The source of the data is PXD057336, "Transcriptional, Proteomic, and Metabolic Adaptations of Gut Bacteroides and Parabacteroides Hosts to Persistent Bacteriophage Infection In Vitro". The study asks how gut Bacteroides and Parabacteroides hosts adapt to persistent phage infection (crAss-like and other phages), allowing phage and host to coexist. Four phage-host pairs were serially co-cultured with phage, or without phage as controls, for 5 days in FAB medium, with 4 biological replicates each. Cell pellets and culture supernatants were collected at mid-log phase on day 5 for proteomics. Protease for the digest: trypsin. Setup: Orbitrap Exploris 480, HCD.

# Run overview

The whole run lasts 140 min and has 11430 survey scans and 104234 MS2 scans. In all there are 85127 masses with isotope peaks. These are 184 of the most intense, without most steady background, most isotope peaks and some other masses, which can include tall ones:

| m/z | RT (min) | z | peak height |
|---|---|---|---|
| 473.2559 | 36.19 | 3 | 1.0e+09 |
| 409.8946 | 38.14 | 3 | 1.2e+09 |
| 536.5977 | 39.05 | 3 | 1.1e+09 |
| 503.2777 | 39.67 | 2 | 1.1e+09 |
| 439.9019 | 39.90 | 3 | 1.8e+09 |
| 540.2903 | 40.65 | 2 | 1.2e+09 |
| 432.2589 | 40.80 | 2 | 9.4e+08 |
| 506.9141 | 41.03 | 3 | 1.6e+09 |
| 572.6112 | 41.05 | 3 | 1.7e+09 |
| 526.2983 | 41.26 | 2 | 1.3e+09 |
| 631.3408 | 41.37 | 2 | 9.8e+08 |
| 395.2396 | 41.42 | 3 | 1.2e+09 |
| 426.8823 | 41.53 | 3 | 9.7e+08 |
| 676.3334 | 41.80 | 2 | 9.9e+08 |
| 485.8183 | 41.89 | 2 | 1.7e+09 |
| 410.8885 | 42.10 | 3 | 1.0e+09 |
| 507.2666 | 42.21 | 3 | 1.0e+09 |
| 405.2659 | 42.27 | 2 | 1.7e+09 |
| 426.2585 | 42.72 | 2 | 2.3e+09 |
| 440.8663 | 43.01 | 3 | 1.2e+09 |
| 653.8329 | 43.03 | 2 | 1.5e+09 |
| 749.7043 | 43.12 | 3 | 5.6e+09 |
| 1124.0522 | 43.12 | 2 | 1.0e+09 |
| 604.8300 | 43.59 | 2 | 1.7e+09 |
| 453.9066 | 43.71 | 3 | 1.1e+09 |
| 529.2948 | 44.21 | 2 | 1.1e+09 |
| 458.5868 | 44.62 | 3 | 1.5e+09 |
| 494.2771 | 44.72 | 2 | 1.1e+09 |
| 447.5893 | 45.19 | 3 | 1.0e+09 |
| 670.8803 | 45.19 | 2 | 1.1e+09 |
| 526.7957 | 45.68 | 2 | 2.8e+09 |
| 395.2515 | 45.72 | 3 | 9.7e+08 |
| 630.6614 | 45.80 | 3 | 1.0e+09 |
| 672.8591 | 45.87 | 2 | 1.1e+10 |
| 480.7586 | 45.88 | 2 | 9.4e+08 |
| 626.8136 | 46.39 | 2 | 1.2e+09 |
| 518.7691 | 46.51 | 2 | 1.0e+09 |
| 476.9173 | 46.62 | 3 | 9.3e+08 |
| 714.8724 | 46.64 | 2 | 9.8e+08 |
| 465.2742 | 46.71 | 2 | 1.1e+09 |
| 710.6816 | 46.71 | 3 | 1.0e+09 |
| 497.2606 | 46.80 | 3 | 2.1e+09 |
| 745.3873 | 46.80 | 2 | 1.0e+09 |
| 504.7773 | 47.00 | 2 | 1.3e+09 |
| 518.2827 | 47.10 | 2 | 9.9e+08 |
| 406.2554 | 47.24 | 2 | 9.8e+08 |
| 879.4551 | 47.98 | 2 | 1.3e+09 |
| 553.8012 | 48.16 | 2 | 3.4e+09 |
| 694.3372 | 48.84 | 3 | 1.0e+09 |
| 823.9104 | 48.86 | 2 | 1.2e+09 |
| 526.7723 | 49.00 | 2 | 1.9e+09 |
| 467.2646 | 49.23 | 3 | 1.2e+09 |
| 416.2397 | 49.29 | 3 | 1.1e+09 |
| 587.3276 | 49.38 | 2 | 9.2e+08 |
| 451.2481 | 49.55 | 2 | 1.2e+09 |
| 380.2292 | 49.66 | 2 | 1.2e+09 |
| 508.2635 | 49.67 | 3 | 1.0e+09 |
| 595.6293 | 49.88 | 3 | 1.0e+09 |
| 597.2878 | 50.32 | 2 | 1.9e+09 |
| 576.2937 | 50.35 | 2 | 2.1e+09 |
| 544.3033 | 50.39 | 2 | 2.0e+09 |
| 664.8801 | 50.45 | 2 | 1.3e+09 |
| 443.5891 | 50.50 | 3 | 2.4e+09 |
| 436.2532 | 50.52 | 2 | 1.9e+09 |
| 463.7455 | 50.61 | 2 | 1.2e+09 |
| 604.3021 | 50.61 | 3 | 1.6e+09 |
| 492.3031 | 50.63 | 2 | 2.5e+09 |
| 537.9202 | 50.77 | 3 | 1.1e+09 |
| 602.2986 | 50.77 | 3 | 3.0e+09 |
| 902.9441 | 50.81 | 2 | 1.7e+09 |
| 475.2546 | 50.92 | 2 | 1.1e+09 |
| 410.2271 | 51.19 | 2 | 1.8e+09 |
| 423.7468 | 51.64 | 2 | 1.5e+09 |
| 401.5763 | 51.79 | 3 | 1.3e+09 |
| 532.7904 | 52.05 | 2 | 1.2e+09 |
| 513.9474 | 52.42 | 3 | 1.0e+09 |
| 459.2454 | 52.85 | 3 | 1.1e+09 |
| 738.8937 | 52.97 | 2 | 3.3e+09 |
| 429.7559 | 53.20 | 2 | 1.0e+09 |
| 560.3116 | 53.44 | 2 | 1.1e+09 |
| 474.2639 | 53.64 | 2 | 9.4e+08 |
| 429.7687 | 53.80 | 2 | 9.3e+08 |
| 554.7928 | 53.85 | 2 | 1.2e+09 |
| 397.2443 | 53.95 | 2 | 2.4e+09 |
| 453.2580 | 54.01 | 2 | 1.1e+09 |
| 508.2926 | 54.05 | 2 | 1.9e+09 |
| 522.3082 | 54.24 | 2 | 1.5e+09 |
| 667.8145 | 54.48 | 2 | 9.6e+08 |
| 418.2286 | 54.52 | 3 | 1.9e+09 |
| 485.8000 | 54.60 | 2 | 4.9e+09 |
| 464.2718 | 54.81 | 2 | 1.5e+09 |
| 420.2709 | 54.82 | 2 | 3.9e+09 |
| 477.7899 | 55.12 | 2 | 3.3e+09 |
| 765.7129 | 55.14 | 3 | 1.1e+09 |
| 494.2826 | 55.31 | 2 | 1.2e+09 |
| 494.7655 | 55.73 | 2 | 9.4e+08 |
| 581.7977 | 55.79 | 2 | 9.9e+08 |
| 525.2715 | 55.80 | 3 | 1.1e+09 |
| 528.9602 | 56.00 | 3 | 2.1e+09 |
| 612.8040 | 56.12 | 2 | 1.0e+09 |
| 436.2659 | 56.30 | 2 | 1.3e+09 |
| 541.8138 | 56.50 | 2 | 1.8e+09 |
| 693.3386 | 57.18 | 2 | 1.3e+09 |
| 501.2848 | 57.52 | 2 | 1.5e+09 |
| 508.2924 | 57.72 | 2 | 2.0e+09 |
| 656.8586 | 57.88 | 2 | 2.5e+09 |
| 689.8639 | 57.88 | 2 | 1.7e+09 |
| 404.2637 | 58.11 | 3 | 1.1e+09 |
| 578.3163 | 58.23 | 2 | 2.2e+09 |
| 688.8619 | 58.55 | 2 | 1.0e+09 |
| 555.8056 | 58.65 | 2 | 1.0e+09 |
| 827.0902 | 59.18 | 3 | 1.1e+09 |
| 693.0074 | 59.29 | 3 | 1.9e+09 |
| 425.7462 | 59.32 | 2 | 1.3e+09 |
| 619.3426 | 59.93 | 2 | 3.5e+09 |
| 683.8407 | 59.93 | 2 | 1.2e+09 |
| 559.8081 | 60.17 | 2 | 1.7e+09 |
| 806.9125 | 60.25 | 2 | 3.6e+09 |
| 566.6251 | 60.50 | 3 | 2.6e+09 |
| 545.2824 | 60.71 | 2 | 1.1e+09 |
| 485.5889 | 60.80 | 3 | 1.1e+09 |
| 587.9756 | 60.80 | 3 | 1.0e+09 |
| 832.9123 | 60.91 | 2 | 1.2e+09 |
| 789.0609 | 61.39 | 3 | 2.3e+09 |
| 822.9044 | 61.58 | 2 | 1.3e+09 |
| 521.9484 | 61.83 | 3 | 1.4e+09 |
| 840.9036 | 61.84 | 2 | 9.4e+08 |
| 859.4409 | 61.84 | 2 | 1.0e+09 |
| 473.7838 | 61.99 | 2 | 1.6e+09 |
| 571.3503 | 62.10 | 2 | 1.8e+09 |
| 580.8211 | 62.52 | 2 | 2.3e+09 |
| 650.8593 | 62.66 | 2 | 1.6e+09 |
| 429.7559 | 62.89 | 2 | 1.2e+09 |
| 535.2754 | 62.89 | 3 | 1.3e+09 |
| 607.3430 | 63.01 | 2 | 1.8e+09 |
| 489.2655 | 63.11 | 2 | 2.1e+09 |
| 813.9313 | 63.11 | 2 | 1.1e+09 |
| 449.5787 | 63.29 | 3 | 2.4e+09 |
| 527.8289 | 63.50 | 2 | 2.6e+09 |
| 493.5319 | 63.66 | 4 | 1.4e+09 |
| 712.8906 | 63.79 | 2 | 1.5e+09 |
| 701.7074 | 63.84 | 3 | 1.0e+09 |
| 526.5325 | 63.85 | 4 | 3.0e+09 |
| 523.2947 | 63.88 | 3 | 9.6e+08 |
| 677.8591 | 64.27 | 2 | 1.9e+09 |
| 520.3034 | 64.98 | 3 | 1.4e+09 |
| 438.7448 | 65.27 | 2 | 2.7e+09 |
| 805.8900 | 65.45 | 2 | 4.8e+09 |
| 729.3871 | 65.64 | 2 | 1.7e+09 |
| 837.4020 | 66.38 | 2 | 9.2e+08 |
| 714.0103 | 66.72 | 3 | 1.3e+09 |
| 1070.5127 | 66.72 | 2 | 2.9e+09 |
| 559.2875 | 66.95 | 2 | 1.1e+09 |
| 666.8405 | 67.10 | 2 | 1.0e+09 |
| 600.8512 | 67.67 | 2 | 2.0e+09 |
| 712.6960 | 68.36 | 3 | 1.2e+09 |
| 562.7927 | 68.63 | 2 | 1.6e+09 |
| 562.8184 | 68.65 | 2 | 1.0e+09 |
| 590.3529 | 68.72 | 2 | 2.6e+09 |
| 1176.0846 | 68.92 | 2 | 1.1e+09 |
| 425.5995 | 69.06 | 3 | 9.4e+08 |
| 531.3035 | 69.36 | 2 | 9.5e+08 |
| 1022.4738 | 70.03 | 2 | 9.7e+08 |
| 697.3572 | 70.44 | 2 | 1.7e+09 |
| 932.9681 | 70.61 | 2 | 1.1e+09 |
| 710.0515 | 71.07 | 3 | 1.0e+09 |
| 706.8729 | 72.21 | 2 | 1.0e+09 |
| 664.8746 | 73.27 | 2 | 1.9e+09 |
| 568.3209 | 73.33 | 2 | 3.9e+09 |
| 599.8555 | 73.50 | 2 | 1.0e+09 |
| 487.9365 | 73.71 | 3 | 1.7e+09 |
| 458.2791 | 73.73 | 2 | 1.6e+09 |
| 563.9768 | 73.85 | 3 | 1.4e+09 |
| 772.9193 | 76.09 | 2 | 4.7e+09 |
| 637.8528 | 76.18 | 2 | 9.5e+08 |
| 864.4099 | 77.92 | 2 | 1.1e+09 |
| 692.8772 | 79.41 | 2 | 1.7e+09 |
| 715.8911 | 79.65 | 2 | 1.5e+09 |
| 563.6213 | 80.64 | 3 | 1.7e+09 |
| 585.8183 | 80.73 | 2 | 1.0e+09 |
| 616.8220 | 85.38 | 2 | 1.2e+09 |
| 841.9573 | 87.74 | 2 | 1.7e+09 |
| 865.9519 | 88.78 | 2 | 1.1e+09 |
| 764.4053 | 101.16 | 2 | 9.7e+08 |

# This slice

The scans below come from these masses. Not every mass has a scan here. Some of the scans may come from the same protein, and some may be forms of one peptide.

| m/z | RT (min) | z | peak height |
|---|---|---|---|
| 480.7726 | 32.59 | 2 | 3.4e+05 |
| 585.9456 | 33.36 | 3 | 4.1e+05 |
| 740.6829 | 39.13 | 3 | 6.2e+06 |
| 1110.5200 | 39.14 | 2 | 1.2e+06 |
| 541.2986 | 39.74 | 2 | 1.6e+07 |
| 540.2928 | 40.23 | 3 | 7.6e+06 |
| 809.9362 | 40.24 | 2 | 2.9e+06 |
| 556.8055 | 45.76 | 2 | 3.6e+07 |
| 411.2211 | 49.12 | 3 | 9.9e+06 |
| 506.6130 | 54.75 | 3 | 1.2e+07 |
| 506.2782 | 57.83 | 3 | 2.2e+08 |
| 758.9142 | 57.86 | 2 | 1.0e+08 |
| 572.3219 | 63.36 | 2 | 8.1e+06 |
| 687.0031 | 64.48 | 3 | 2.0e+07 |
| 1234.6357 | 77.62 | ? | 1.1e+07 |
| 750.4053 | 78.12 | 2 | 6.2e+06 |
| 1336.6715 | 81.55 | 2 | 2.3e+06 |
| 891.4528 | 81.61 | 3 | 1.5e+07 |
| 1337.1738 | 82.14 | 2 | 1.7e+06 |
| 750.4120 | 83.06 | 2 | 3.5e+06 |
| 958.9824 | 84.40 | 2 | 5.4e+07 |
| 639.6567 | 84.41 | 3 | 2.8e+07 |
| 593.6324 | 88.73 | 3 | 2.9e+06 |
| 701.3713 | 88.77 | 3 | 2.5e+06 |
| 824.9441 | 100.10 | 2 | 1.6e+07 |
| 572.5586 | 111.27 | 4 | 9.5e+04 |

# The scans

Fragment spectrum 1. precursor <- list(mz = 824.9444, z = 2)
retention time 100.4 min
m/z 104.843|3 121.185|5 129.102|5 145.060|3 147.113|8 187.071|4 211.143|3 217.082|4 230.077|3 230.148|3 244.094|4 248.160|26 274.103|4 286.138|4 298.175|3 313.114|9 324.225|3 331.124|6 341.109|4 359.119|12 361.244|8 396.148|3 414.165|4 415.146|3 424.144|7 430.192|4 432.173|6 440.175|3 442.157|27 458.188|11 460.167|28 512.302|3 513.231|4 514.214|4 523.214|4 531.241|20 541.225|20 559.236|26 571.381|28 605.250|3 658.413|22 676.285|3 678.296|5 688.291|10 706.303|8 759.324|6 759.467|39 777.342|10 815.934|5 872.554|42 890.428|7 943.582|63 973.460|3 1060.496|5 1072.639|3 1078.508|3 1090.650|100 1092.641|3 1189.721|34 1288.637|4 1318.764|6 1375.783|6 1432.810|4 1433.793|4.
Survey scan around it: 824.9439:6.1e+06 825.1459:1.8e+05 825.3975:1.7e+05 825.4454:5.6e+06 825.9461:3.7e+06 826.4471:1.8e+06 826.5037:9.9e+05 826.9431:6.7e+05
Labelled peaks: 147.113 y1, 248.160 y2, 361.244 y3, 1432.810 y14, 217.082 b2, 531.241 b6, 1288.637 b13, 129.102 y1-H2O, 230.148 y2-H2O, 513.231 b6-H2O, 815.934 precursor-H2O++
Leading candidate: TDATAAKTKAEEALTK, good, 90%
Protein: a variant or close relative of Cell surface protein (DWX27_23740, A0AAQ0LIL2, Bacteroides intestinalis)

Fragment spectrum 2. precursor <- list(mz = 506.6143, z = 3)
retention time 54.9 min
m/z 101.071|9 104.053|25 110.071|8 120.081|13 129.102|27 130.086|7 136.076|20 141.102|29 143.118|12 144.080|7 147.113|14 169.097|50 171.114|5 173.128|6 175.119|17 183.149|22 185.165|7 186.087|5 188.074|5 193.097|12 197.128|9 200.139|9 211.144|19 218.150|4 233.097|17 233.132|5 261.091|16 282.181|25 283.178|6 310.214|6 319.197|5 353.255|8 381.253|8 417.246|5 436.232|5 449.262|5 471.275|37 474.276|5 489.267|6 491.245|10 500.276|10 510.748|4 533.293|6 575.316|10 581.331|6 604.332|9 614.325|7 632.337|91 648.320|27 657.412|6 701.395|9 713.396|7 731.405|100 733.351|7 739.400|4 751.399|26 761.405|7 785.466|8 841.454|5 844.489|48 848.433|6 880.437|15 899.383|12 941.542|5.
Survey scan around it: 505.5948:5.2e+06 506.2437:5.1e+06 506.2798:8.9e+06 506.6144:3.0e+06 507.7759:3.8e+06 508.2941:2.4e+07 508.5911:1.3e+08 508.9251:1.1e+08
Labelled peaks: 147.113 y1, 218.150 y2, 319.197 y3, 533.293 y5, 648.320 y6, 761.405 y7, 848.433 y8, 129.102 y1-H2O, 130.086 y1-NH3, 200.139 y2-H2O, 581.331 b5-NH3, 739.400 b7-NH3, 101.071 a1, 500.276 precursor-H2O+++
Leading candidate: QIDKLASLDDVTAK via the M+1 peak, good, 90%
Protein: Cell surface protein (DWX27_23740, A0AAQ0LIL2, Bacteroides intestinalis)

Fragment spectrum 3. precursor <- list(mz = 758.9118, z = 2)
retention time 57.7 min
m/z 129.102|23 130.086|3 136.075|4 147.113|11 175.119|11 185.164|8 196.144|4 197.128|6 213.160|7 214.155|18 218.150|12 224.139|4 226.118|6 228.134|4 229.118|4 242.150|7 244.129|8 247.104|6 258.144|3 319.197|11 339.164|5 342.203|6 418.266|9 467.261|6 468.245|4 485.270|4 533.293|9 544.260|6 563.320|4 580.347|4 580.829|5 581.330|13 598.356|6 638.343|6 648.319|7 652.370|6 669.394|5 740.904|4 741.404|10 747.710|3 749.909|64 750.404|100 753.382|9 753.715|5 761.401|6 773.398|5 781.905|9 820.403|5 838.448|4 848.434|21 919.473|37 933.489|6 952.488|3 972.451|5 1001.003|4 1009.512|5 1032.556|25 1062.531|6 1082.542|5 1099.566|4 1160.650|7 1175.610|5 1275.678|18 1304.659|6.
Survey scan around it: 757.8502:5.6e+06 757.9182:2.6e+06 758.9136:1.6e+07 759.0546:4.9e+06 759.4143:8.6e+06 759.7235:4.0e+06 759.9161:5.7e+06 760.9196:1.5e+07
Labelled peaks: 147.113 y1, 218.150 y2, 319.197 y3, 418.266 y4, 533.293 y5, 648.319 y6, 761.401 y7, 848.434 y8, 919.473 y9, 1032.556 y10, 1160.650 y11, 580.829 y11++, 1275.678 y12, 638.343 y12++, 242.150 b2, 485.270 b4, 598.356 b5, 669.394 b6, 1099.566 b10, 129.102 y1-H2O, 130.086 y1-NH3, 224.139 b2-H2O, 339.164 b3-H2O, 467.261 b4-H2O, 468.245 b4-NH3, 580.347 b5-H2O, 581.330 b5-NH3, 652.370 b6-NH3, 1082.542 b10-NH3, 214.155 a2, 749.909 precursor-H2O++, 750.404 precursor-NH3++, 229.118 int(ID), 244.129 int(DK)
Leading candidate: QIDKLASLDDVTAK, firm, 99%
Protein: Cell surface protein (DWX27_23740, A0AAQ0LIL2, Bacteroides intestinalis)

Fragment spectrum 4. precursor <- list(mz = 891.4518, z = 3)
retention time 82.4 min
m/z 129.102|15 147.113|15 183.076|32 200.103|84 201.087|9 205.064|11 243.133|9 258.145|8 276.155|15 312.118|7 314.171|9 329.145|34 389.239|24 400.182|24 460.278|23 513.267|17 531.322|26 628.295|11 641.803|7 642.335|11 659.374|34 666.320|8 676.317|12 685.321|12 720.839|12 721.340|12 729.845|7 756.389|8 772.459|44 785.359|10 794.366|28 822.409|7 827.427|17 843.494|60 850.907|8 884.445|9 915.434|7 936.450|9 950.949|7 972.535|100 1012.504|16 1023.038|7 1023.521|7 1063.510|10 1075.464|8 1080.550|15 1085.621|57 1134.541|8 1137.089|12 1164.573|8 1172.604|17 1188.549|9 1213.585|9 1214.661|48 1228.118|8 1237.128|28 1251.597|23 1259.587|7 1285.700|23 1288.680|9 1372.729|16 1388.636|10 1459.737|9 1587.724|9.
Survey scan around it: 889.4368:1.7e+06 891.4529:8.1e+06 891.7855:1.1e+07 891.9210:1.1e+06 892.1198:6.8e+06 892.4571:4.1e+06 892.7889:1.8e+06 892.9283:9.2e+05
Labelled peaks: 147.113 y1, 276.155 y2, 389.239 y3, 460.278 y4, 659.374 y6, 772.459 y7, 843.494 y8, 972.535 y9, 1085.621 y10, 1214.661 y11, 1285.700 y12, 1372.729 y13, 1023.038 y21++, 1080.550 y22++, 1137.089 y23++, 1172.604 y24++, 1237.128 y25++, 200.103 b2, 329.145 b3, 400.182 b4, 513.267 b5, 628.295 b6, 756.389 b7, 827.427 b8, 884.445 b9, 1012.504 b10, 1213.585 b13, 729.845 b16++, 1587.724 b17, 794.366 b17++, 850.907 b18++, 915.434 b19++, 950.949 b20++, 129.102 y1-H2O, 258.145 y2-H2O, 822.409 y17-NH3++, 1228.118 y25-H2O++, 183.076 b2-NH3, 312.118 b3-NH3, 641.803 b14-H2O++, 685.321 b15-H2O++, 720.839 b16-H2O++, 785.359 b17-H2O++, 201.087 int(EA), 243.133 int(EI), 314.171 int(EAL), 721.340 b16-H2O++ isotope
Leading candidate: AQEALDKAGQGGSSSAEIEALQAALEK, firm, 99%
Protein: Cell surface protein (DWX27_23740, A0AAQ0LIL2, Bacteroides intestinalis)

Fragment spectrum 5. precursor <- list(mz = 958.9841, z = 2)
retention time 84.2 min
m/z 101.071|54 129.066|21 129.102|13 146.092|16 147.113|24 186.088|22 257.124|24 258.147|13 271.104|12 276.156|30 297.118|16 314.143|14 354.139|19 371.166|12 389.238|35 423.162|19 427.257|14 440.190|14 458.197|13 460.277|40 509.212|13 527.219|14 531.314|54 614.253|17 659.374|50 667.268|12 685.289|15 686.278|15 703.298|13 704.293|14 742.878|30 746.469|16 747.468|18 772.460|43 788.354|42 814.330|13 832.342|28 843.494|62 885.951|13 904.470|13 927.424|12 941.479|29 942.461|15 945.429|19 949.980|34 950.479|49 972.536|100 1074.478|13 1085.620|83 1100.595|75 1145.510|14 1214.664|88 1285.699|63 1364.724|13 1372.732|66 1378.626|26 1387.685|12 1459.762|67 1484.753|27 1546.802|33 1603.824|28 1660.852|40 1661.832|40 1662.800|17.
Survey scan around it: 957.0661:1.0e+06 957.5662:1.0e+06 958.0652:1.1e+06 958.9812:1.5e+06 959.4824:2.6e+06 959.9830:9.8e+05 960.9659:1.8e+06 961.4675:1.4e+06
Relative to scan 4, this peptide measures about 755.38 Da lighter. Shared peaks include that scan's y6, y7, y8, y9, y10, y11, y12 and y13. Shifted by that mass: that scan's b9 to 129.066 (b2 here), b10 to 257.124 (b3 here), b13 to 458.197 (b6 here), b17 to 832.342 (b10 here).
Labelled peaks: 147.113 y1, 276.156 y2, 389.238 y3, 460.277 y4, 531.314 y5, 659.374 y6, 772.460 y7, 843.494 y8, 972.536 y9, 1085.620 y10, 1214.664 y11, 1285.699 y12, 1372.732 y13, 1459.762 y14, 1546.802 y15, 1603.824 y16, 1660.852 y17, 129.066 b2, 257.124 b3, 314.143 b4, 371.166 b5, 458.197 b6, 703.298 b9, 832.342 b10, 945.429 b11, 1074.478 b12, 1145.510 b13, 129.102 y1-H2O, 258.147 y2-H2O, 885.951 y18-H2O++, 297.118 b4-NH3, 354.139 b5-NH3, 440.190 b6-H2O, 527.219 b7-H2O, 614.253 b8-H2O, 685.289 b9-H2O, 686.278 b9-NH3, 814.330 b10-H2O, 927.424 b11-H2O, 101.071 a2, 949.980 precursor-H2O++, 950.479 precursor-NH3++, 186.088 int(GQ), 427.257 int(IEAL)
Leading candidate: AGQGGSSSAEIEALQAALEK, firm, 99%
Protein: Cell surface protein (DWX27_23740, A0AAQ0LIL2, Bacteroides intestinalis)

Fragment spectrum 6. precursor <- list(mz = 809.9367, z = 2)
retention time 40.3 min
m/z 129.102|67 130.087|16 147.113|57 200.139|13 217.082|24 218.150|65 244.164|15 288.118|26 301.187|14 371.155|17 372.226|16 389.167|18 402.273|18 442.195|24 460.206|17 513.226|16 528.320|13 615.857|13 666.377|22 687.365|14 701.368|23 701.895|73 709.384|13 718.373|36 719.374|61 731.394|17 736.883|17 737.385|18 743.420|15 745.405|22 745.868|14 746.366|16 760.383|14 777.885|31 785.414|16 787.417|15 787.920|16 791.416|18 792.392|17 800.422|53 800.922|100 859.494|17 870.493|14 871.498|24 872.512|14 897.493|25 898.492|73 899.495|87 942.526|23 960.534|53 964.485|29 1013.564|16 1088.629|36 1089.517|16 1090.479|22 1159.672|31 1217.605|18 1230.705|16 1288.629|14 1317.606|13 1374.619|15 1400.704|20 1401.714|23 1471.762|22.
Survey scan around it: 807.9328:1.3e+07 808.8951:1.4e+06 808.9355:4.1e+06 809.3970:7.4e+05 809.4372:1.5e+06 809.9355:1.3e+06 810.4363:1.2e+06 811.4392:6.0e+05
Labelled peaks: 147.113 y1, 218.150 y2, 402.273 y4, 731.394 y7, 859.494 y8, 960.534 y9, 1088.629 y10, 1159.672 y11, 1230.705 y12, 615.857 y12++, 666.377 y13++, 701.895 y14++, 217.082 b2, 288.118 b3, 389.167 b4, 460.206 b5, 760.383 b8, 1217.605 b12, 1288.629 b13, 1401.714 b14, 701.368 b14++, 736.883 b15++, 129.102 y1-H2O, 130.087 y1-NH3, 200.139 y2-H2O, 942.526 y9-H2O, 371.155 b4-H2O, 442.195 b5-H2O, 513.226 b6-H2O, 800.922 precursor-H2O++, 301.187 int(AKT), 372.226 int(TAAK), 737.385 b15++ isotope
Leading candidate: TDATAAKTKAEEALAK, firm, 99%
Protein: Cell surface protein (DWX27_23740, A0AAQ0LIL2, Bacteroides intestinalis)

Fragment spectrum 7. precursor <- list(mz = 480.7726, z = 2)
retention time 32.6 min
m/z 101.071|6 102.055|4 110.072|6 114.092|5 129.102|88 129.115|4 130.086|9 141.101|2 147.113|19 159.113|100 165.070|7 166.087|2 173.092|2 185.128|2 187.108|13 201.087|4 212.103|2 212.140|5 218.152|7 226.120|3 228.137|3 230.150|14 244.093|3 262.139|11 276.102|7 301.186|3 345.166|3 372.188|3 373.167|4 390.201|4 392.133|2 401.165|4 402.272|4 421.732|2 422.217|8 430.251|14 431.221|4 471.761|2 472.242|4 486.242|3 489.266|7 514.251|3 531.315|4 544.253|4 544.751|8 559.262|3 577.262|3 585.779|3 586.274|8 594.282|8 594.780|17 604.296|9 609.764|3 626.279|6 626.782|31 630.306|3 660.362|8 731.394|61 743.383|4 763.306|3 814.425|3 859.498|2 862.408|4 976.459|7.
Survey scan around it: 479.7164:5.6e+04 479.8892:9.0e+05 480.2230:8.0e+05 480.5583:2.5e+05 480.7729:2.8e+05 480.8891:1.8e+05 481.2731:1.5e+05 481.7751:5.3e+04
Against scan 6, the neutral mass is about 658.33 Da lighter. The peaks in common include scan 6's y1, y2, y4, y7 and y8. Shifted by that mass: that scan's b13 to 630.306 (b6 here), b14 to 743.383 (b7 here).
Labelled peaks: 147.113 y1, 218.152 y2, 402.272 y4, 531.315 y5, 660.362 y6, 731.394 y7, 859.498 y8, 430.251 y8++, 230.150 b2, 301.186 b3, 559.262 b5, 630.306 b6, 743.383 b7, 814.425 b8, 129.102 y1-H2O, 130.086 y1-NH3, 421.732 y8-NH3++, 212.140 b2-H2O, 471.761 precursor-H2O++, 401.165 int(AEEA), 102.055 immonium E
Leading candidate: TKAEEALAK, firm, 99%
Protein: Cell surface protein (DWX27_23740, A0AAQ0LIL2, Bacteroides intestinalis)
Likely also present: SVM[+15.9949]QDEKDVQDK [z=3] - 187.108 b2, 262.139 y2, 390.201 y3, 489.266 y4, 604.296 y5, 976.459 y8

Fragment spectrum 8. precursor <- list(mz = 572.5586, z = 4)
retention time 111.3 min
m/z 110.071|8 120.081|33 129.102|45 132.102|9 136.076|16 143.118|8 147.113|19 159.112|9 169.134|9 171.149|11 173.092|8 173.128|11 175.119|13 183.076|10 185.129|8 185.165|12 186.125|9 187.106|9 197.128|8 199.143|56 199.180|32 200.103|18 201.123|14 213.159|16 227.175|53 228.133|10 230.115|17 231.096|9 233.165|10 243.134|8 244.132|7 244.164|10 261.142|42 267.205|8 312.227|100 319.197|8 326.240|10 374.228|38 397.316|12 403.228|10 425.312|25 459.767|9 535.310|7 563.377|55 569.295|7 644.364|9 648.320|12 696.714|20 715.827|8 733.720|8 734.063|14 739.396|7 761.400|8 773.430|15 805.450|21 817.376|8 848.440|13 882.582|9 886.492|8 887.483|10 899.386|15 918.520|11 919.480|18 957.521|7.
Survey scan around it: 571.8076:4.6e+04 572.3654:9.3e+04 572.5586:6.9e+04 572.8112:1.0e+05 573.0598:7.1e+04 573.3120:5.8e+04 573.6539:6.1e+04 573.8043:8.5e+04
Against scan 3, the neutral mass is about 770.40 Da heavier. Recurring here: that scan's y1, y3, y6, y7, y8 and y9.
Labelled peaks: 147.113 y1, 319.197 y3, 648.320 y6, 761.400 y7, 848.440 y8, 919.480 y9, 696.714 y19+++, 739.396 y20+++, 200.103 b2, 129.102 y1-H2O, 201.123 y2-NH3, 183.076 b2-NH3
Leading candidate: AQSDLQKQIDKLASLDDVTAK, good, 90%
Protein: Cell surface protein (DWX27_23740, A0AAQ0LIL2, Bacteroides intestinalis)

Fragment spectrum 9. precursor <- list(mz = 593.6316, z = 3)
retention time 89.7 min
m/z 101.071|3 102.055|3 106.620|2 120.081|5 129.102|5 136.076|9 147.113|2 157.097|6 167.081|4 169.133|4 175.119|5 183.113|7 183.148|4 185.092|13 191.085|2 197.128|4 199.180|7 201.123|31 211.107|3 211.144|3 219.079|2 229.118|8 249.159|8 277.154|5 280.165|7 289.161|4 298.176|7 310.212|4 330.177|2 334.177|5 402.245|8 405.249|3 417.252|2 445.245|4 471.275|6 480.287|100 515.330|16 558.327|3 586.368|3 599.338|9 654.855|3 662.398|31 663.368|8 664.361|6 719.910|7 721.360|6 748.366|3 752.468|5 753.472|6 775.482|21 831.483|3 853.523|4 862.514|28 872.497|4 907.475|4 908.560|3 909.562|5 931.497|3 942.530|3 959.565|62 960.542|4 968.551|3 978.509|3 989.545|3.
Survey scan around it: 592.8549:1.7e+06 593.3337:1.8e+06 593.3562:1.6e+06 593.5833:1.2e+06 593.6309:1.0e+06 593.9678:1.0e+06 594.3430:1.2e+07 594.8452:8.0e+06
Labelled peaks: no ion series assigned
Leading candidate: unidentified
Part of the spectrum fits: EVPSLFLINR [z=2] - 175.119 y1, 229.118 b2, 289.161 y2, 402.245 y3, 515.330 y4, 662.398 y5, 775.482 y6, 862.514 y7, 959.565 y8

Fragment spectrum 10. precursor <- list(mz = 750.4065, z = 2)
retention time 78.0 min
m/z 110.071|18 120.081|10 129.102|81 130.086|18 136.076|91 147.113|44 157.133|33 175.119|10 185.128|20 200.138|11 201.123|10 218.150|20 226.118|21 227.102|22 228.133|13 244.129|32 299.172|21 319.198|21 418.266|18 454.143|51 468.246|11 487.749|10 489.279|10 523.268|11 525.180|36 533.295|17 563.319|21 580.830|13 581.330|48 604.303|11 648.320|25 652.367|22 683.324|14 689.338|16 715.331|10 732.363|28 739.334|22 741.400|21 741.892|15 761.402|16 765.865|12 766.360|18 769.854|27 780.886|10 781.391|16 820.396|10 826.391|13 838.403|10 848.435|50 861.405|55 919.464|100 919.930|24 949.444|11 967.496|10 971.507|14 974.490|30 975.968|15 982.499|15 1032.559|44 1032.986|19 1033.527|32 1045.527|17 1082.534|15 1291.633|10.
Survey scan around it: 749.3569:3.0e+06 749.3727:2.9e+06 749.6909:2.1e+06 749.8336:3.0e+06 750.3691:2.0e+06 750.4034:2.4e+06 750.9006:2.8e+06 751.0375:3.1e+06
Compared with scan 3, this peptide measures about 17.01 Da lighter. Shared peaks include scan 3's y4, y5, y6, y7, y8, y9, y10 and y11++. Moved by the same mass: scan 3's b10 to 1082.534.
Labelled peaks: 147.113 y1, 218.150 y2, 319.198 y3, 418.266 y4, 533.295 y5, 648.320 y6, 761.402 y7, 848.435 y8, 919.464 y9, 1032.559 y10, 580.830 y11++, 468.246 b4, 581.330 b5, 652.367 b6, 1082.534 b10, 129.102 y1-H2O, 130.086 y1-NH3, 200.138 y2-H2O, 201.123 y2-NH3, 563.319 b5-H2O, 741.400 precursor-H2O++, 741.892 precursor-NH3++
Leading candidate: [-17.0265]-QIDKLASLDDVTAK, good, 90%
Protein: Cell surface protein (DWX27_23740, A0AAQ0LIL2, Bacteroides intestinalis)

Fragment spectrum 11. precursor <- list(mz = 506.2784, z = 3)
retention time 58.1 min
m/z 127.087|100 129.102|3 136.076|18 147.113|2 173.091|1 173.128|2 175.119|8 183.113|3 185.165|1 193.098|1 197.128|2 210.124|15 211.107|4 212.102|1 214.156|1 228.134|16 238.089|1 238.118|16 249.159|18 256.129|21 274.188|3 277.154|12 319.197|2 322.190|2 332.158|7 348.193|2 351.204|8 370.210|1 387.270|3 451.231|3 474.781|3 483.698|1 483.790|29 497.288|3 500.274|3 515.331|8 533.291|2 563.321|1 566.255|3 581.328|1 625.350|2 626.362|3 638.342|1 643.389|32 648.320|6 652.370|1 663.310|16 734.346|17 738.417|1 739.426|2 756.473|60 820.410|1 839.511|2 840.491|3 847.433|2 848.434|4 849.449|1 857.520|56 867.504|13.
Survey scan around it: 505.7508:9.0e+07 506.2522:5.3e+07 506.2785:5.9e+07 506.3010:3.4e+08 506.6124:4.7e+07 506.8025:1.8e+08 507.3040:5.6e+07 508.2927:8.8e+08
The same neutral mass as scan 3, at another charge and at about the same time. Shared peaks include scan 3's y1, y3, y5, y6, y8 and y12++.
Labelled peaks: 147.113 y1, 319.197 y3, 533.291 y5, 648.320 y6, 848.434 y8, 638.342 y12++, 129.102 y1-H2O, 451.231 y9-H2O++, 581.328 b5-NH3, 652.370 b6-NH3, 738.417 b7-H2O, 214.156 a2, 500.274 precursor-H2O+++
Leading candidate: QIDKLASLDDVTAK, good, 90%
Protein: Cell surface protein (DWX27_23740, A0AAQ0LIL2, Bacteroides intestinalis)
Likely also present: YLAPDEFR [z=2] - 175.119 y1, 277.154 b2, 348.193 b3, 566.255 y4, 663.310 y5, 734.346 y6, 847.433 y7

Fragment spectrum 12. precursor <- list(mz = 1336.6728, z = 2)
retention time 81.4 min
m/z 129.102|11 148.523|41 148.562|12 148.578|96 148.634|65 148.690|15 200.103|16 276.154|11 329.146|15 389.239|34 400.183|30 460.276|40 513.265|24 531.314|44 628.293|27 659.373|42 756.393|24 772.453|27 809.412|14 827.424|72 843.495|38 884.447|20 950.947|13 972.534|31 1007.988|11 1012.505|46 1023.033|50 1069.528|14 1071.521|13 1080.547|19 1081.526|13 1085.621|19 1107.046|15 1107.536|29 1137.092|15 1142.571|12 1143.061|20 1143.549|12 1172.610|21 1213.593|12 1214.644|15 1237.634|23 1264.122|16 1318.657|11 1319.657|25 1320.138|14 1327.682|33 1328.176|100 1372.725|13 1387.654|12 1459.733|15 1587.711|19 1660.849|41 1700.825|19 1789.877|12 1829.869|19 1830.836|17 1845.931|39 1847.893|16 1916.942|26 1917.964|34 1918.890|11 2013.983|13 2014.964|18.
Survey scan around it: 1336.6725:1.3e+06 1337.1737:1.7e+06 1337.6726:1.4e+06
Same neutral mass as scan 4, in a different charge state. Recurring here: that scan's y9, y10, y11, y13, y21++, y22++, y23++ and y24++.
Labelled peaks: 276.154 y2, 389.239 y3, 460.276 y4, 531.314 y5, 659.373 y6, 772.453 y7, 843.495 y8, 972.534 y9, 1085.621 y10, 1214.644 y11, 1372.725 y13, 1660.849 y17, 1845.931 y19, 1916.942 y20, 1023.033 y21++, 1080.547 y22++, 1137.092 y23++, 1172.610 y24++, 200.103 b2, 329.146 b3, 400.183 b4, 513.265 b5, 628.293 b6, 756.393 b7, 827.424 b8, 884.447 b9, 1012.505 b10, 1069.528 b11, 1213.593 b13, 1387.654 b15, 1587.711 b17, 1700.825 b18, 1829.869 b19, 950.947 b20++, 2013.983 b21, 1071.521 b22++, 1107.046 b23++, 1142.571 b24++, 129.102 y1-H2O, 809.412 b8-H2O, 1327.682 precursor-H2O++, 1328.176 precursor-NH3++
Leading candidate: AQEALDKAGQGGSSSAEIEALQAALEK, firm, 99%
Protein: Cell surface protein (DWX27_23740, A0AAQ0LIL2, Bacteroides intestinalis)

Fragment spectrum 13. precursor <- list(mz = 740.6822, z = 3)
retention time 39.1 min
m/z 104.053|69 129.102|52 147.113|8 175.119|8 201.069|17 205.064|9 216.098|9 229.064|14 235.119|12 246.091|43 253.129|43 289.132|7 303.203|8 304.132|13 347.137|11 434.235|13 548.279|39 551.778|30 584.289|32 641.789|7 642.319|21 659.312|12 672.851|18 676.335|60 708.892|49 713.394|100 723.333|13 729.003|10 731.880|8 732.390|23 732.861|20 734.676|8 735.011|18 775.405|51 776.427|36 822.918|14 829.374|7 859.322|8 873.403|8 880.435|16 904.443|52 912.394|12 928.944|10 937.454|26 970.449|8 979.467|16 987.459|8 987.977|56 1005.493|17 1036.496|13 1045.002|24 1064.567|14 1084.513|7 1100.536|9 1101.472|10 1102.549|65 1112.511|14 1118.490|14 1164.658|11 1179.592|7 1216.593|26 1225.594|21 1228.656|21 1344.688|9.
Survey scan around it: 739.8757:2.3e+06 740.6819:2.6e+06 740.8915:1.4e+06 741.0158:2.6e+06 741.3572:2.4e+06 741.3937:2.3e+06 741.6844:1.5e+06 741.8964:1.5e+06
Labelled peaks: 175.119 y1, 434.235 y4, 548.279 y5, 676.335 y6, 775.405 y7, 904.443 y8, 1005.493 y9, 1102.549 y10, 551.778 y10++, 1216.593 y11, 1344.688 y12, 672.851 y12++, 822.918 y15++, 880.435 y16++, 937.454 y17++, 987.977 y18++, 1045.002 y19++, 246.091 b2, 347.137 b3, 1118.490 b10, 659.312 y6-NH3, 928.944 y17-NH3++, 979.467 y18-NH3++, 229.064 b2-NH3, 859.322 b8-NH3, 1101.472 b10-NH3, 734.676 precursor-H2O+++, 735.011 precursor-NH3+++, 216.098 int(NT), 104.053 immonium M
Leading candidate: MNTNDNSVKNPTEVQNSATR, firm, 99%
Protein: Spi protease inhibitor domain-containing protein (DWX27_11265, A0AAQ0LMK5, Bacteroides intestinalis)

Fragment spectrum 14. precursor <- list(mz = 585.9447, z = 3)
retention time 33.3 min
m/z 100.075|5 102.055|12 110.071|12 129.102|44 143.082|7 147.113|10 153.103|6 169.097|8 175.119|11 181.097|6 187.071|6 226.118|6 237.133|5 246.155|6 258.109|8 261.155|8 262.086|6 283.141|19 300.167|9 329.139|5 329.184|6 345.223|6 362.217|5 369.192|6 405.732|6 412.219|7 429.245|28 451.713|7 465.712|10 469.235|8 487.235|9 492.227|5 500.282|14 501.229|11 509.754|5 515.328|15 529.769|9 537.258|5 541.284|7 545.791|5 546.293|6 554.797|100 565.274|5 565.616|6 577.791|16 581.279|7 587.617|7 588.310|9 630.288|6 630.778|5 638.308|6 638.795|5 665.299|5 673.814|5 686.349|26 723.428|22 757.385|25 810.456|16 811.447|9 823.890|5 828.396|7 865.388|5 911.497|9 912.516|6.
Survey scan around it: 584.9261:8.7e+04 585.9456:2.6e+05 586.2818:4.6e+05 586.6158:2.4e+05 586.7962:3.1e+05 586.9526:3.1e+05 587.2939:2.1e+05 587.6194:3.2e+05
Labelled peaks: no ion series assigned
Leading candidate: not identified
Part of the spectrum fits: GGM[+15.9949]TSHAAVVAR [z=2] - 175.119 y1, 246.155 y2, 262.086 b3, 345.223 y3, 515.328 y5, 723.428 y7, 810.456 y8

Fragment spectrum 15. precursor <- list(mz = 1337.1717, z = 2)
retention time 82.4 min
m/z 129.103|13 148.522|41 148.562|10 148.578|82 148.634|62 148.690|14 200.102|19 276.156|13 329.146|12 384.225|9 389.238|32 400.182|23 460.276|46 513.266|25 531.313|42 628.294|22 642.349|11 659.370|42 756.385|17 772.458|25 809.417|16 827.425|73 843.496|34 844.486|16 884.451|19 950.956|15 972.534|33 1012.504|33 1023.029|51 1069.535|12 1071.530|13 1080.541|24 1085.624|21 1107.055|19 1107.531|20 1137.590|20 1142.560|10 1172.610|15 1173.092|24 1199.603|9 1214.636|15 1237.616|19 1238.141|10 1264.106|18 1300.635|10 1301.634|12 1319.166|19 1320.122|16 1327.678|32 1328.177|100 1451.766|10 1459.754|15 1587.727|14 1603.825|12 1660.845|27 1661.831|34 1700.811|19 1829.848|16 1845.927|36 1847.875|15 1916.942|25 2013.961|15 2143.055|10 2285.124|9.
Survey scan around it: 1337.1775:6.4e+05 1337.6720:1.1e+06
Labelled peaks: 276.156 y2, 389.238 y3, 460.276 y4, 531.313 y5, 659.370 y6, 772.458 y7, 843.496 y8, 972.534 y9, 1085.624 y10, 1459.754 y14, 1603.825 y16, 1660.845 y17, 1845.927 y19, 1916.942 y20, 1023.029 y21++, 1080.541 y22++, 1172.610 y24++, 200.102 b2, 329.146 b3, 400.182 b4, 513.266 b5, 628.294 b6, 756.385 b7, 827.425 b8, 884.451 b9, 1012.504 b10, 1069.535 b11, 1300.635 b14, 1587.727 b17, 1700.811 b18, 1829.848 b19, 950.956 b20++, 2013.961 b21, 1071.530 b22++, 1107.055 b23++, 1142.560 b24++, 129.103 y1-H2O, 642.349 y6-NH3, 2143.055 y22-NH3, 809.417 b8-H2O, 1327.678 precursor-H2O++, 1328.177 precursor-NH3++, 384.225 int(ALQA), 1301.634 b14 isotope
Leading candidate: AQEALDKAGQGGSSSAEIEALQAALEK via the M+1 peak, firm, 99%
Protein: Cell surface protein (DWX27_23740, A0AAQ0LIL2, Bacteroides intestinalis)

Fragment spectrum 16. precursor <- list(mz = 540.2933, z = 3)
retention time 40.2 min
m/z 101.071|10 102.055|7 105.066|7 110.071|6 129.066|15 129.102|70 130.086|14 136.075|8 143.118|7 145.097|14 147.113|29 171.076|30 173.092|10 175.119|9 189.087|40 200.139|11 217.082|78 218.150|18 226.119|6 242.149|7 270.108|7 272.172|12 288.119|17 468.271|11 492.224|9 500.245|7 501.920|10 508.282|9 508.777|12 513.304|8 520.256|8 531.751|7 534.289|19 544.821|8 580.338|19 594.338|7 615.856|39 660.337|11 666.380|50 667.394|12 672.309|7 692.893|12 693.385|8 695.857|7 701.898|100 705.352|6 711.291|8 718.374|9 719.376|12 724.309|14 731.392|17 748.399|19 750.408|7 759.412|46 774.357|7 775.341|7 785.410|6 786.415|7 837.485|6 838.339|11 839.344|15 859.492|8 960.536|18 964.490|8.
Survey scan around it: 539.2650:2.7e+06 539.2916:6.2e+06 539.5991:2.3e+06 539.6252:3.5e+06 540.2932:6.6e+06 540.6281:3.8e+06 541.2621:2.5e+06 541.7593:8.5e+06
The same neutral mass as scan 6, in a different charge state and at about the same time. The peaks in common include that scan's y1, y2, y7, y8, y9, y12++, y13++ and y14++.
Labelled peaks: 147.113 y1, 218.150 y2, 731.392 y7, 859.492 y8, 960.536 y9, 544.821 y10++, 580.338 y11++, 615.856 y12++, 666.380 y13++, 701.898 y14++, 468.271 y14+++, 759.412 y15++, 217.082 b2, 288.119 b3, 129.102 y1-H2O, 130.086 y1-NH3, 200.139 y2-H2O, 513.304 y5-H2O, 692.893 y14-H2O++, 693.385 y14-NH3++, 750.408 y15-H2O++, 270.108 b3-H2O, 189.087 a2, 534.289 precursor-H2O+++, 145.097 int(AT-CO), 173.092 int(AT), 102.055 immonium E
Leading candidate: TDATAAKTKAEEALAK, firm, 99%
Protein: Cell surface protein (DWX27_23740, A0AAQ0LIL2, Bacteroides intestinalis)

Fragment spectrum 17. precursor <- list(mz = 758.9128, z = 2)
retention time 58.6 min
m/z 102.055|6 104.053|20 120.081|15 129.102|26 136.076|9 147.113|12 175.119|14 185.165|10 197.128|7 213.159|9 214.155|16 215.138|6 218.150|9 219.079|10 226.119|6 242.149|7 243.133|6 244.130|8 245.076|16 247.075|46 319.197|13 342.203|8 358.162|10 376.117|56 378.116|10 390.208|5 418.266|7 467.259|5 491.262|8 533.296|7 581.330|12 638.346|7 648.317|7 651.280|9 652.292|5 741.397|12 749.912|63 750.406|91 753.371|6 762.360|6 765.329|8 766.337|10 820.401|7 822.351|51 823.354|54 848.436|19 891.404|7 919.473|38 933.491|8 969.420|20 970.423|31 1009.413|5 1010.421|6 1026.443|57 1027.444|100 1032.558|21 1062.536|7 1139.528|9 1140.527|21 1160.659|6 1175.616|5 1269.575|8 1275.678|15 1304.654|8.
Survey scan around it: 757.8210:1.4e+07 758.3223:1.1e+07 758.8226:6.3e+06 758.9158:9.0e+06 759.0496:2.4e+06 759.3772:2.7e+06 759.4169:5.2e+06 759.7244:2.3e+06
The same precursor as scan 3. Shared peaks include that scan's y5, y6, y8, y9, y10, y11, y12 and y12++.
Labelled peaks: 147.113 y1, 218.150 y2, 319.197 y3, 418.266 y4, 533.296 y5, 648.317 y6, 848.436 y8, 919.473 y9, 1032.558 y10, 1160.659 y11, 1275.678 y12, 638.346 y12++, 242.149 b2, 129.102 y1-H2O, 467.259 b4-H2O, 581.330 b5-NH3, 214.155 a2, 749.912 precursor-H2O++, 750.406 precursor-NH3++
Leading candidate: QIDKLASLDDVTAK, firm, 99%
Protein: Cell surface protein (DWX27_23740, A0AAQ0LIL2, Bacteroides intestinalis)
Likely also present: MDELGFGNC[+57.0215]TNTR [z=2] - 175.119 y1, 247.075 b2, 376.117 b3, 390.208 y3, 765.329 y6, 822.351 y7, 969.420 y8, 1026.443 y9, 1139.528 y10

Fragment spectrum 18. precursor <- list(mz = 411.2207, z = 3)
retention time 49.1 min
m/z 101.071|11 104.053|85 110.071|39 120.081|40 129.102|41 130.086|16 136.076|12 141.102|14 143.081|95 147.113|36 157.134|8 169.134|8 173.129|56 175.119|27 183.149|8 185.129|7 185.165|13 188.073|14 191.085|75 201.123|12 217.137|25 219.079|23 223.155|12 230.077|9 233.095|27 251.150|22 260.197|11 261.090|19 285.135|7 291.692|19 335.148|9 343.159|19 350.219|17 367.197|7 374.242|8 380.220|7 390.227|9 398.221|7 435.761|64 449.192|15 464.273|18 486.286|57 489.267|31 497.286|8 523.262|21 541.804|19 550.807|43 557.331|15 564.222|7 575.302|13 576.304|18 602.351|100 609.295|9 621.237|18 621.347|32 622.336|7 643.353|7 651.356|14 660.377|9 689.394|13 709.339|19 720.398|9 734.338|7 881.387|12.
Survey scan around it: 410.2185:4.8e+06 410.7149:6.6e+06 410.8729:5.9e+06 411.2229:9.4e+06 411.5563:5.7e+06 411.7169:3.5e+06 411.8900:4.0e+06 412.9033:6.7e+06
Labelled peaks: 175.119 y1, 660.377 y5, 435.761 y7++, 486.286 y8++, 550.807 y9++, 261.090 b2, 643.353 y5-NH3, 541.804 y9-H2O++, 233.095 a2, 104.053 immonium M
Leading candidate: METPISEIRR, firm, 99%
Protein: Pyridoxine/pyridoxamine 5'-phosphate oxidase (pdxH, A0A6N2S3G8, Bacteroides intestinalis)
Likely also present: VLHFIGDNC[+57.0215]R [z=3] - 335.148 y2, 350.219 b3, 449.192 y3, 497.286 b4, 564.222 y4, 621.237 y5, 881.387 y7

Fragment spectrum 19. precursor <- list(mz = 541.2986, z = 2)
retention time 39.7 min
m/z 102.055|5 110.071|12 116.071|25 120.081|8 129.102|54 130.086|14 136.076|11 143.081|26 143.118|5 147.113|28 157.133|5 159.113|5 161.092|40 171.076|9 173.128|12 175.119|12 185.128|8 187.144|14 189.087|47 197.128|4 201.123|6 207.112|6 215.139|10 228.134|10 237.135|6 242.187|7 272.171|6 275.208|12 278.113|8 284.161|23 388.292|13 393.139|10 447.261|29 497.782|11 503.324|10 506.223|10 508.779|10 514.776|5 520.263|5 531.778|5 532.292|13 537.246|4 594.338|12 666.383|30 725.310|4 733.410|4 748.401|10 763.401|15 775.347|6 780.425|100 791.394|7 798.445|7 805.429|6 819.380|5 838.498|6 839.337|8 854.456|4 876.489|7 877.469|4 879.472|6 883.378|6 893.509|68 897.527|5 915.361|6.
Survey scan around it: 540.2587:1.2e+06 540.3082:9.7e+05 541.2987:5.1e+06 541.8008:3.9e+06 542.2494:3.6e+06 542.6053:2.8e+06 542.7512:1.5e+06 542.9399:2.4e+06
Labelled peaks: 147.113 y1, 275.208 y2, 388.292 y3, 503.324 y4, 666.383 y5, 780.425 y6, 893.509 y7, 447.261 y7++, 497.782 y8++, 189.087 b2, 129.102 y1-H2O, 130.086 y1-NH3, 763.401 y6-NH3, 876.489 y7-NH3, 171.076 b2-H2O, 284.161 b3-H2O, 161.092 a2, 532.292 precursor-H2O++, 187.144 int(TI-CO), 197.128 int(TI-H2O), 215.139 int(TI), 228.134 int(IN), 242.187 int(LK), 278.113 int(NY), 393.139 int(NYD), 506.223 int(INYD), 136.076 immonium Y
Leading candidate: STINYDLKK, firm, 99%
Protein: 3-deoxy-D-manno-octulosonate 8-phosphate phosphatase (DW712_14340, A0A414L7W0, Bacteroides intestinalis)

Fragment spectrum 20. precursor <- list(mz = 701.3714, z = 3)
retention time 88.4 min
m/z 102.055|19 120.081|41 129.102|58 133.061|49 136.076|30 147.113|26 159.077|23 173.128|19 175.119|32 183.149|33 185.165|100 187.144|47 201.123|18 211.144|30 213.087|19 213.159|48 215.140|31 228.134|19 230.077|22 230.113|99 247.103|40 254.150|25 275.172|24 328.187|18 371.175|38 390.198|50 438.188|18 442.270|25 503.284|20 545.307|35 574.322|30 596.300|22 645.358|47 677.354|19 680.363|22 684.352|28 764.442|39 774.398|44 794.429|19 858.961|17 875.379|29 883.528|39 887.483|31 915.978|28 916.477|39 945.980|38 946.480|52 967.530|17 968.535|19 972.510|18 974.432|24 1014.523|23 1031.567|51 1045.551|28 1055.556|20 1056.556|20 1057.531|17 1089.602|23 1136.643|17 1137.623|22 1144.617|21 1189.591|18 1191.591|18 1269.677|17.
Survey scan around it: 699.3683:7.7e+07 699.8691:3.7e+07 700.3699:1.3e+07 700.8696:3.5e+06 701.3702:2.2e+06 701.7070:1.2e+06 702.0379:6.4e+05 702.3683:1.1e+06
Labelled peaks: 147.113 y1, 275.172 y3, 390.198 y4, 503.284 y5, 574.322 y6, 645.358 y7, 774.398 y8, 887.483 y9, 1045.551 y11, 1144.617 y12, 915.978 y18++, 972.510 y19++, 159.077 b2, 129.102 y1-H2O, 201.123 y2-NH3, 254.150 b3-H2O, 102.055 immonium E, 916.477 y18++ isotope
Leading candidate: ASLDELNSKVSALEAAIN[+0.9840]GAK, firm, 98%
Protein: Cell surface protein (DWX27_23740, A0AAQ0LIL2, Bacteroides intestinalis)

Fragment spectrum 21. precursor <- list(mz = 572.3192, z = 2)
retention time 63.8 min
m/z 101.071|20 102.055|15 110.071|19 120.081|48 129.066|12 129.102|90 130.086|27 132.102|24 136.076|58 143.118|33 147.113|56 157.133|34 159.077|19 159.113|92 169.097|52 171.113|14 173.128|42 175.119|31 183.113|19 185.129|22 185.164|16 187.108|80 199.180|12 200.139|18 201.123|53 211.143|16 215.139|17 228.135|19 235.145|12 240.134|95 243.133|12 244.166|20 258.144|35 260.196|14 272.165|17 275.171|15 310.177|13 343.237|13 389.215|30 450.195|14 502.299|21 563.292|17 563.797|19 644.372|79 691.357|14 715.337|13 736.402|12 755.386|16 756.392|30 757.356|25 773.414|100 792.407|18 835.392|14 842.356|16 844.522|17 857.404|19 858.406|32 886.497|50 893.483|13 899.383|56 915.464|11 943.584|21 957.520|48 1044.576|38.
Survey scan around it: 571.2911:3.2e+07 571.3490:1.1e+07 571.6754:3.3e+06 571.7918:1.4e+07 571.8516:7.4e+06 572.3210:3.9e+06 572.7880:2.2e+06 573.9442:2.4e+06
Labelled peaks: 147.113 y1, 275.171 y3, 389.215 y4, 502.299 y5, 644.372 y7, 773.414 y8, 886.497 y9, 1044.576 y11, 187.108 b2, 258.144 b3, 129.102 y1-H2O, 130.086 y1-NH3, 200.139 y2-H2O, 201.123 y2-NH3, 756.392 y8-NH3, 169.097 b2-H2O, 240.134 b3-H2O, 159.113 a2, 101.071 int(GA-CO), 129.066 int(GA), 157.133 int(AL-CO), 159.077 int(SA), 185.129 int(AL), 215.139 int(LE-CO), 228.135 int(IN), 243.133 int(LE), 102.055 immonium E
Leading candidate: VSALEAAINGAK, good, 90%
Protein: Cell surface protein (DWX27_23740, A0AAQ0LIL2, Bacteroides intestinalis)

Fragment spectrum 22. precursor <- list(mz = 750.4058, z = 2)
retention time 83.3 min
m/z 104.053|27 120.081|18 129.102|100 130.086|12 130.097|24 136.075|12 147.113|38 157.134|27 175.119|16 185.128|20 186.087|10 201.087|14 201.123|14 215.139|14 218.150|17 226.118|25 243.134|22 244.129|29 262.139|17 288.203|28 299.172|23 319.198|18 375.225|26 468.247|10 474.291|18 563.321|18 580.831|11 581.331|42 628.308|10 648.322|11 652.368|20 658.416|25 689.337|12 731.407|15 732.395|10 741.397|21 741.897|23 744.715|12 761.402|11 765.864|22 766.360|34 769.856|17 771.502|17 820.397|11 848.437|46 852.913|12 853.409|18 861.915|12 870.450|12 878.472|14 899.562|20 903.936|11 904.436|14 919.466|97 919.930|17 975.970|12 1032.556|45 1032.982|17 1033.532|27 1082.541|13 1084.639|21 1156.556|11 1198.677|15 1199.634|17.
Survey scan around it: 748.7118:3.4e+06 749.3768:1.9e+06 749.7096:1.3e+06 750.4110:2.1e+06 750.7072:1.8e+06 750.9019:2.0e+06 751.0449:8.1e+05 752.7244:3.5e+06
Same precursor as scan 10, but 5 min later. Shared peaks include that scan's y2, y3, y6, y7, y8, y9, y10 and y11++.
Labelled peaks: 147.113 y1, 218.150 y2, 319.198 y3, 648.322 y6, 761.402 y7, 848.437 y8, 919.466 y9, 1032.556 y10, 580.831 y11++, 468.247 b4, 581.331 b5, 652.368 b6, 1082.541 b10, 129.102 y1-H2O, 130.086 y1-NH3, 201.123 y2-NH3, 563.321 b5-H2O, 741.397 precursor-H2O++, 741.897 precursor-NH3++
Leading candidate: [-17.0265]-QIDKLASLDDVTAK, good, 90%
Protein: Cell surface protein (DWX27_23740, A0AAQ0LIL2, Bacteroides intestinalis)
Likely also present: LGMNGQQIALVLDK [z=2] - 262.139 y2, 375.225 y3, 474.291 y4, 658.416 y6, 771.502 y7, 899.562 y8, 1084.639 y10, 1198.677 y11

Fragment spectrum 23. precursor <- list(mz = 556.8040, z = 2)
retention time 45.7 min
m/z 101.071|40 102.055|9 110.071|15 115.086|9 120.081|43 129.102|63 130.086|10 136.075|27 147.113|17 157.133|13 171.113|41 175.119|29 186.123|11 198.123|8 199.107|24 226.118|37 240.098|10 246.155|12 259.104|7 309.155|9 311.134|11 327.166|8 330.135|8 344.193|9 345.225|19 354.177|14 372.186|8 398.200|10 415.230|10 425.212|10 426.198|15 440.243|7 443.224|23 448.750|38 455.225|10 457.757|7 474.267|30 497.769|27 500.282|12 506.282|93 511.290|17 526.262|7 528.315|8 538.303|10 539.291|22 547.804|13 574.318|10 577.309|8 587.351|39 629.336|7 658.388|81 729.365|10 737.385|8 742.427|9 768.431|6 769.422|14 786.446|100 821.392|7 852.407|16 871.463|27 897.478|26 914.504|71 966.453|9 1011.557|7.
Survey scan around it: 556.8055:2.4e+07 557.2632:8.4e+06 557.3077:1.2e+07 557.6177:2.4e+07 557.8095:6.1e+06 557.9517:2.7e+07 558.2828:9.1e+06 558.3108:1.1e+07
Labelled peaks: 175.119 y1, 246.155 y2, 345.225 y3, 474.267 y4, 587.351 y5, 658.388 y6, 786.446 y7, 914.504 y8, 457.757 y8++, 1011.557 y9, 506.282 y9++, 199.107 b2, 327.166 b3, 455.225 b4, 526.262 b5, 768.431 y7-H2O, 769.422 y7-NH3, 897.478 y8-NH3, 448.750 y8-H2O++, 497.769 y9-NH3++, 309.155 b3-H2O, 171.113 a2, 547.804 precursor-H2O++, 198.123 int(PQ-CO), 226.118 int(PQ), 354.177 int(PQQ), 425.212 int(PQQA), 101.071 immonium Q, 102.055 immonium E
Leading candidate: TPQQALEVAR, firm, 99%
Protein: Spi protease inhibitor domain-containing protein (DWX27_11265, A0AAQ0LMK5, Bacteroides intestinalis)
Likely also present: FNDYAQEVK [z=2] - 147.113 y1, 574.318 y5, 737.385 y6, 852.407 y7, 966.453 y8

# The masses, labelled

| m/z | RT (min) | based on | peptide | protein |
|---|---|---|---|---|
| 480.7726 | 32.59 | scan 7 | TKAEEALAK | Cell surface protein (A0AAQ0LIL2) |
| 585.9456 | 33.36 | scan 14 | unlabelled | - |
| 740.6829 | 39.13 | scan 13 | MNTNDNSVKNPTEVQNSATR | Spi protease inhibitor domain-containing protein (A0AAQ0LMK5) |
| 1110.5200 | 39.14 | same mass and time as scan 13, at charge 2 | MNTNDNSVKNPTEVQNSATR | Spi protease inhibitor domain-containing protein (A0AAQ0LMK5) |
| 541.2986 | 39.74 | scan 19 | STINYDLKK | 3-deoxy-D-manno-octulosonate 8-phosphate phosphatase (A0A414L7W0) |
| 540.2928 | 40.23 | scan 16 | TDATAAKTKAEEALAK | Cell surface protein (A0AAQ0LIL2) |
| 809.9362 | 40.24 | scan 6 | TDATAAKTKAEEALAK | Cell surface protein (A0AAQ0LIL2) |
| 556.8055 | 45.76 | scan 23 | TPQQALEVAR | Spi protease inhibitor domain-containing protein (A0AAQ0LMK5) |
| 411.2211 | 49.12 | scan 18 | METPISEIRR | pdxH |
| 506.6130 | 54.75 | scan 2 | QIDKLASLDDVTAK via the M+1 peak | Cell surface protein (A0AAQ0LIL2) |
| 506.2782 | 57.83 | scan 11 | QIDKLASLDDVTAK | Cell surface protein (A0AAQ0LIL2) |
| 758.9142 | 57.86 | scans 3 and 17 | QIDKLASLDDVTAK | Cell surface protein (A0AAQ0LIL2) |
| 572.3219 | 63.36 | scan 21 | VSALEAAINGAK | Cell surface protein (A0AAQ0LIL2) |
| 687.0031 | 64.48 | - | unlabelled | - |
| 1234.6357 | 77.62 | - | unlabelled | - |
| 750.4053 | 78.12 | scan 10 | [-17.0265]-QIDKLASLDDVTAK | Cell surface protein (A0AAQ0LIL2) |
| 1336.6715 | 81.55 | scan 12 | AQEALDKAGQGGSSSAEIEALQAALEK | Cell surface protein (A0AAQ0LIL2) |
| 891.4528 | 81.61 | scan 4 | AQEALDKAGQGGSSSAEIEALQAALEK | Cell surface protein (A0AAQ0LIL2) |
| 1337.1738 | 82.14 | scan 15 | AQEALDKAGQGGSSSAEIEALQAALEK via the M+1 peak | Cell surface protein (A0AAQ0LIL2) |
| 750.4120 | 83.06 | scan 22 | [-17.0265]-QIDKLASLDDVTAK | Cell surface protein (A0AAQ0LIL2) |
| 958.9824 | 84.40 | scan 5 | AGQGGSSSAEIEALQAALEK | Cell surface protein (A0AAQ0LIL2) |
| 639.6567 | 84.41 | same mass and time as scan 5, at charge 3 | AGQGGSSSAEIEALQAALEK | Cell surface protein (A0AAQ0LIL2) |
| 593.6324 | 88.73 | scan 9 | unlabelled | - |
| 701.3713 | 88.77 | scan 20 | ASLDELNSKVSALEAAIN[+0.9840]GAK | Cell surface protein (A0AAQ0LIL2) |
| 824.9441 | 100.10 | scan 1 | TDATAAKTKAEEALTK | a variant or close relative of Cell surface protein (A0AAQ0LIL2) |
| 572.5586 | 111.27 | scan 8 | AQSDLQKQIDKLASLDDVTAK | Cell surface protein (A0AAQ0LIL2) |

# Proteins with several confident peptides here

- Scans 1, 2, 3, 4, 5, 6, 7, 8, 10, 11, 12, 15, 16, 17, 20, 21 and 22: 9 peptides of Cell surface protein (DWX27_23740, A0AAQ0LIL2, Bacteroides intestinalis) or of its close relatives.
- Scans 13 and 23: 2 peptides of Spi protease inhibitor domain-containing protein (DWX27_11265, A0AAQ0LMK5, Bacteroides intestinalis). These scans cover residues 41-50 and 140-159 of its 725 residues.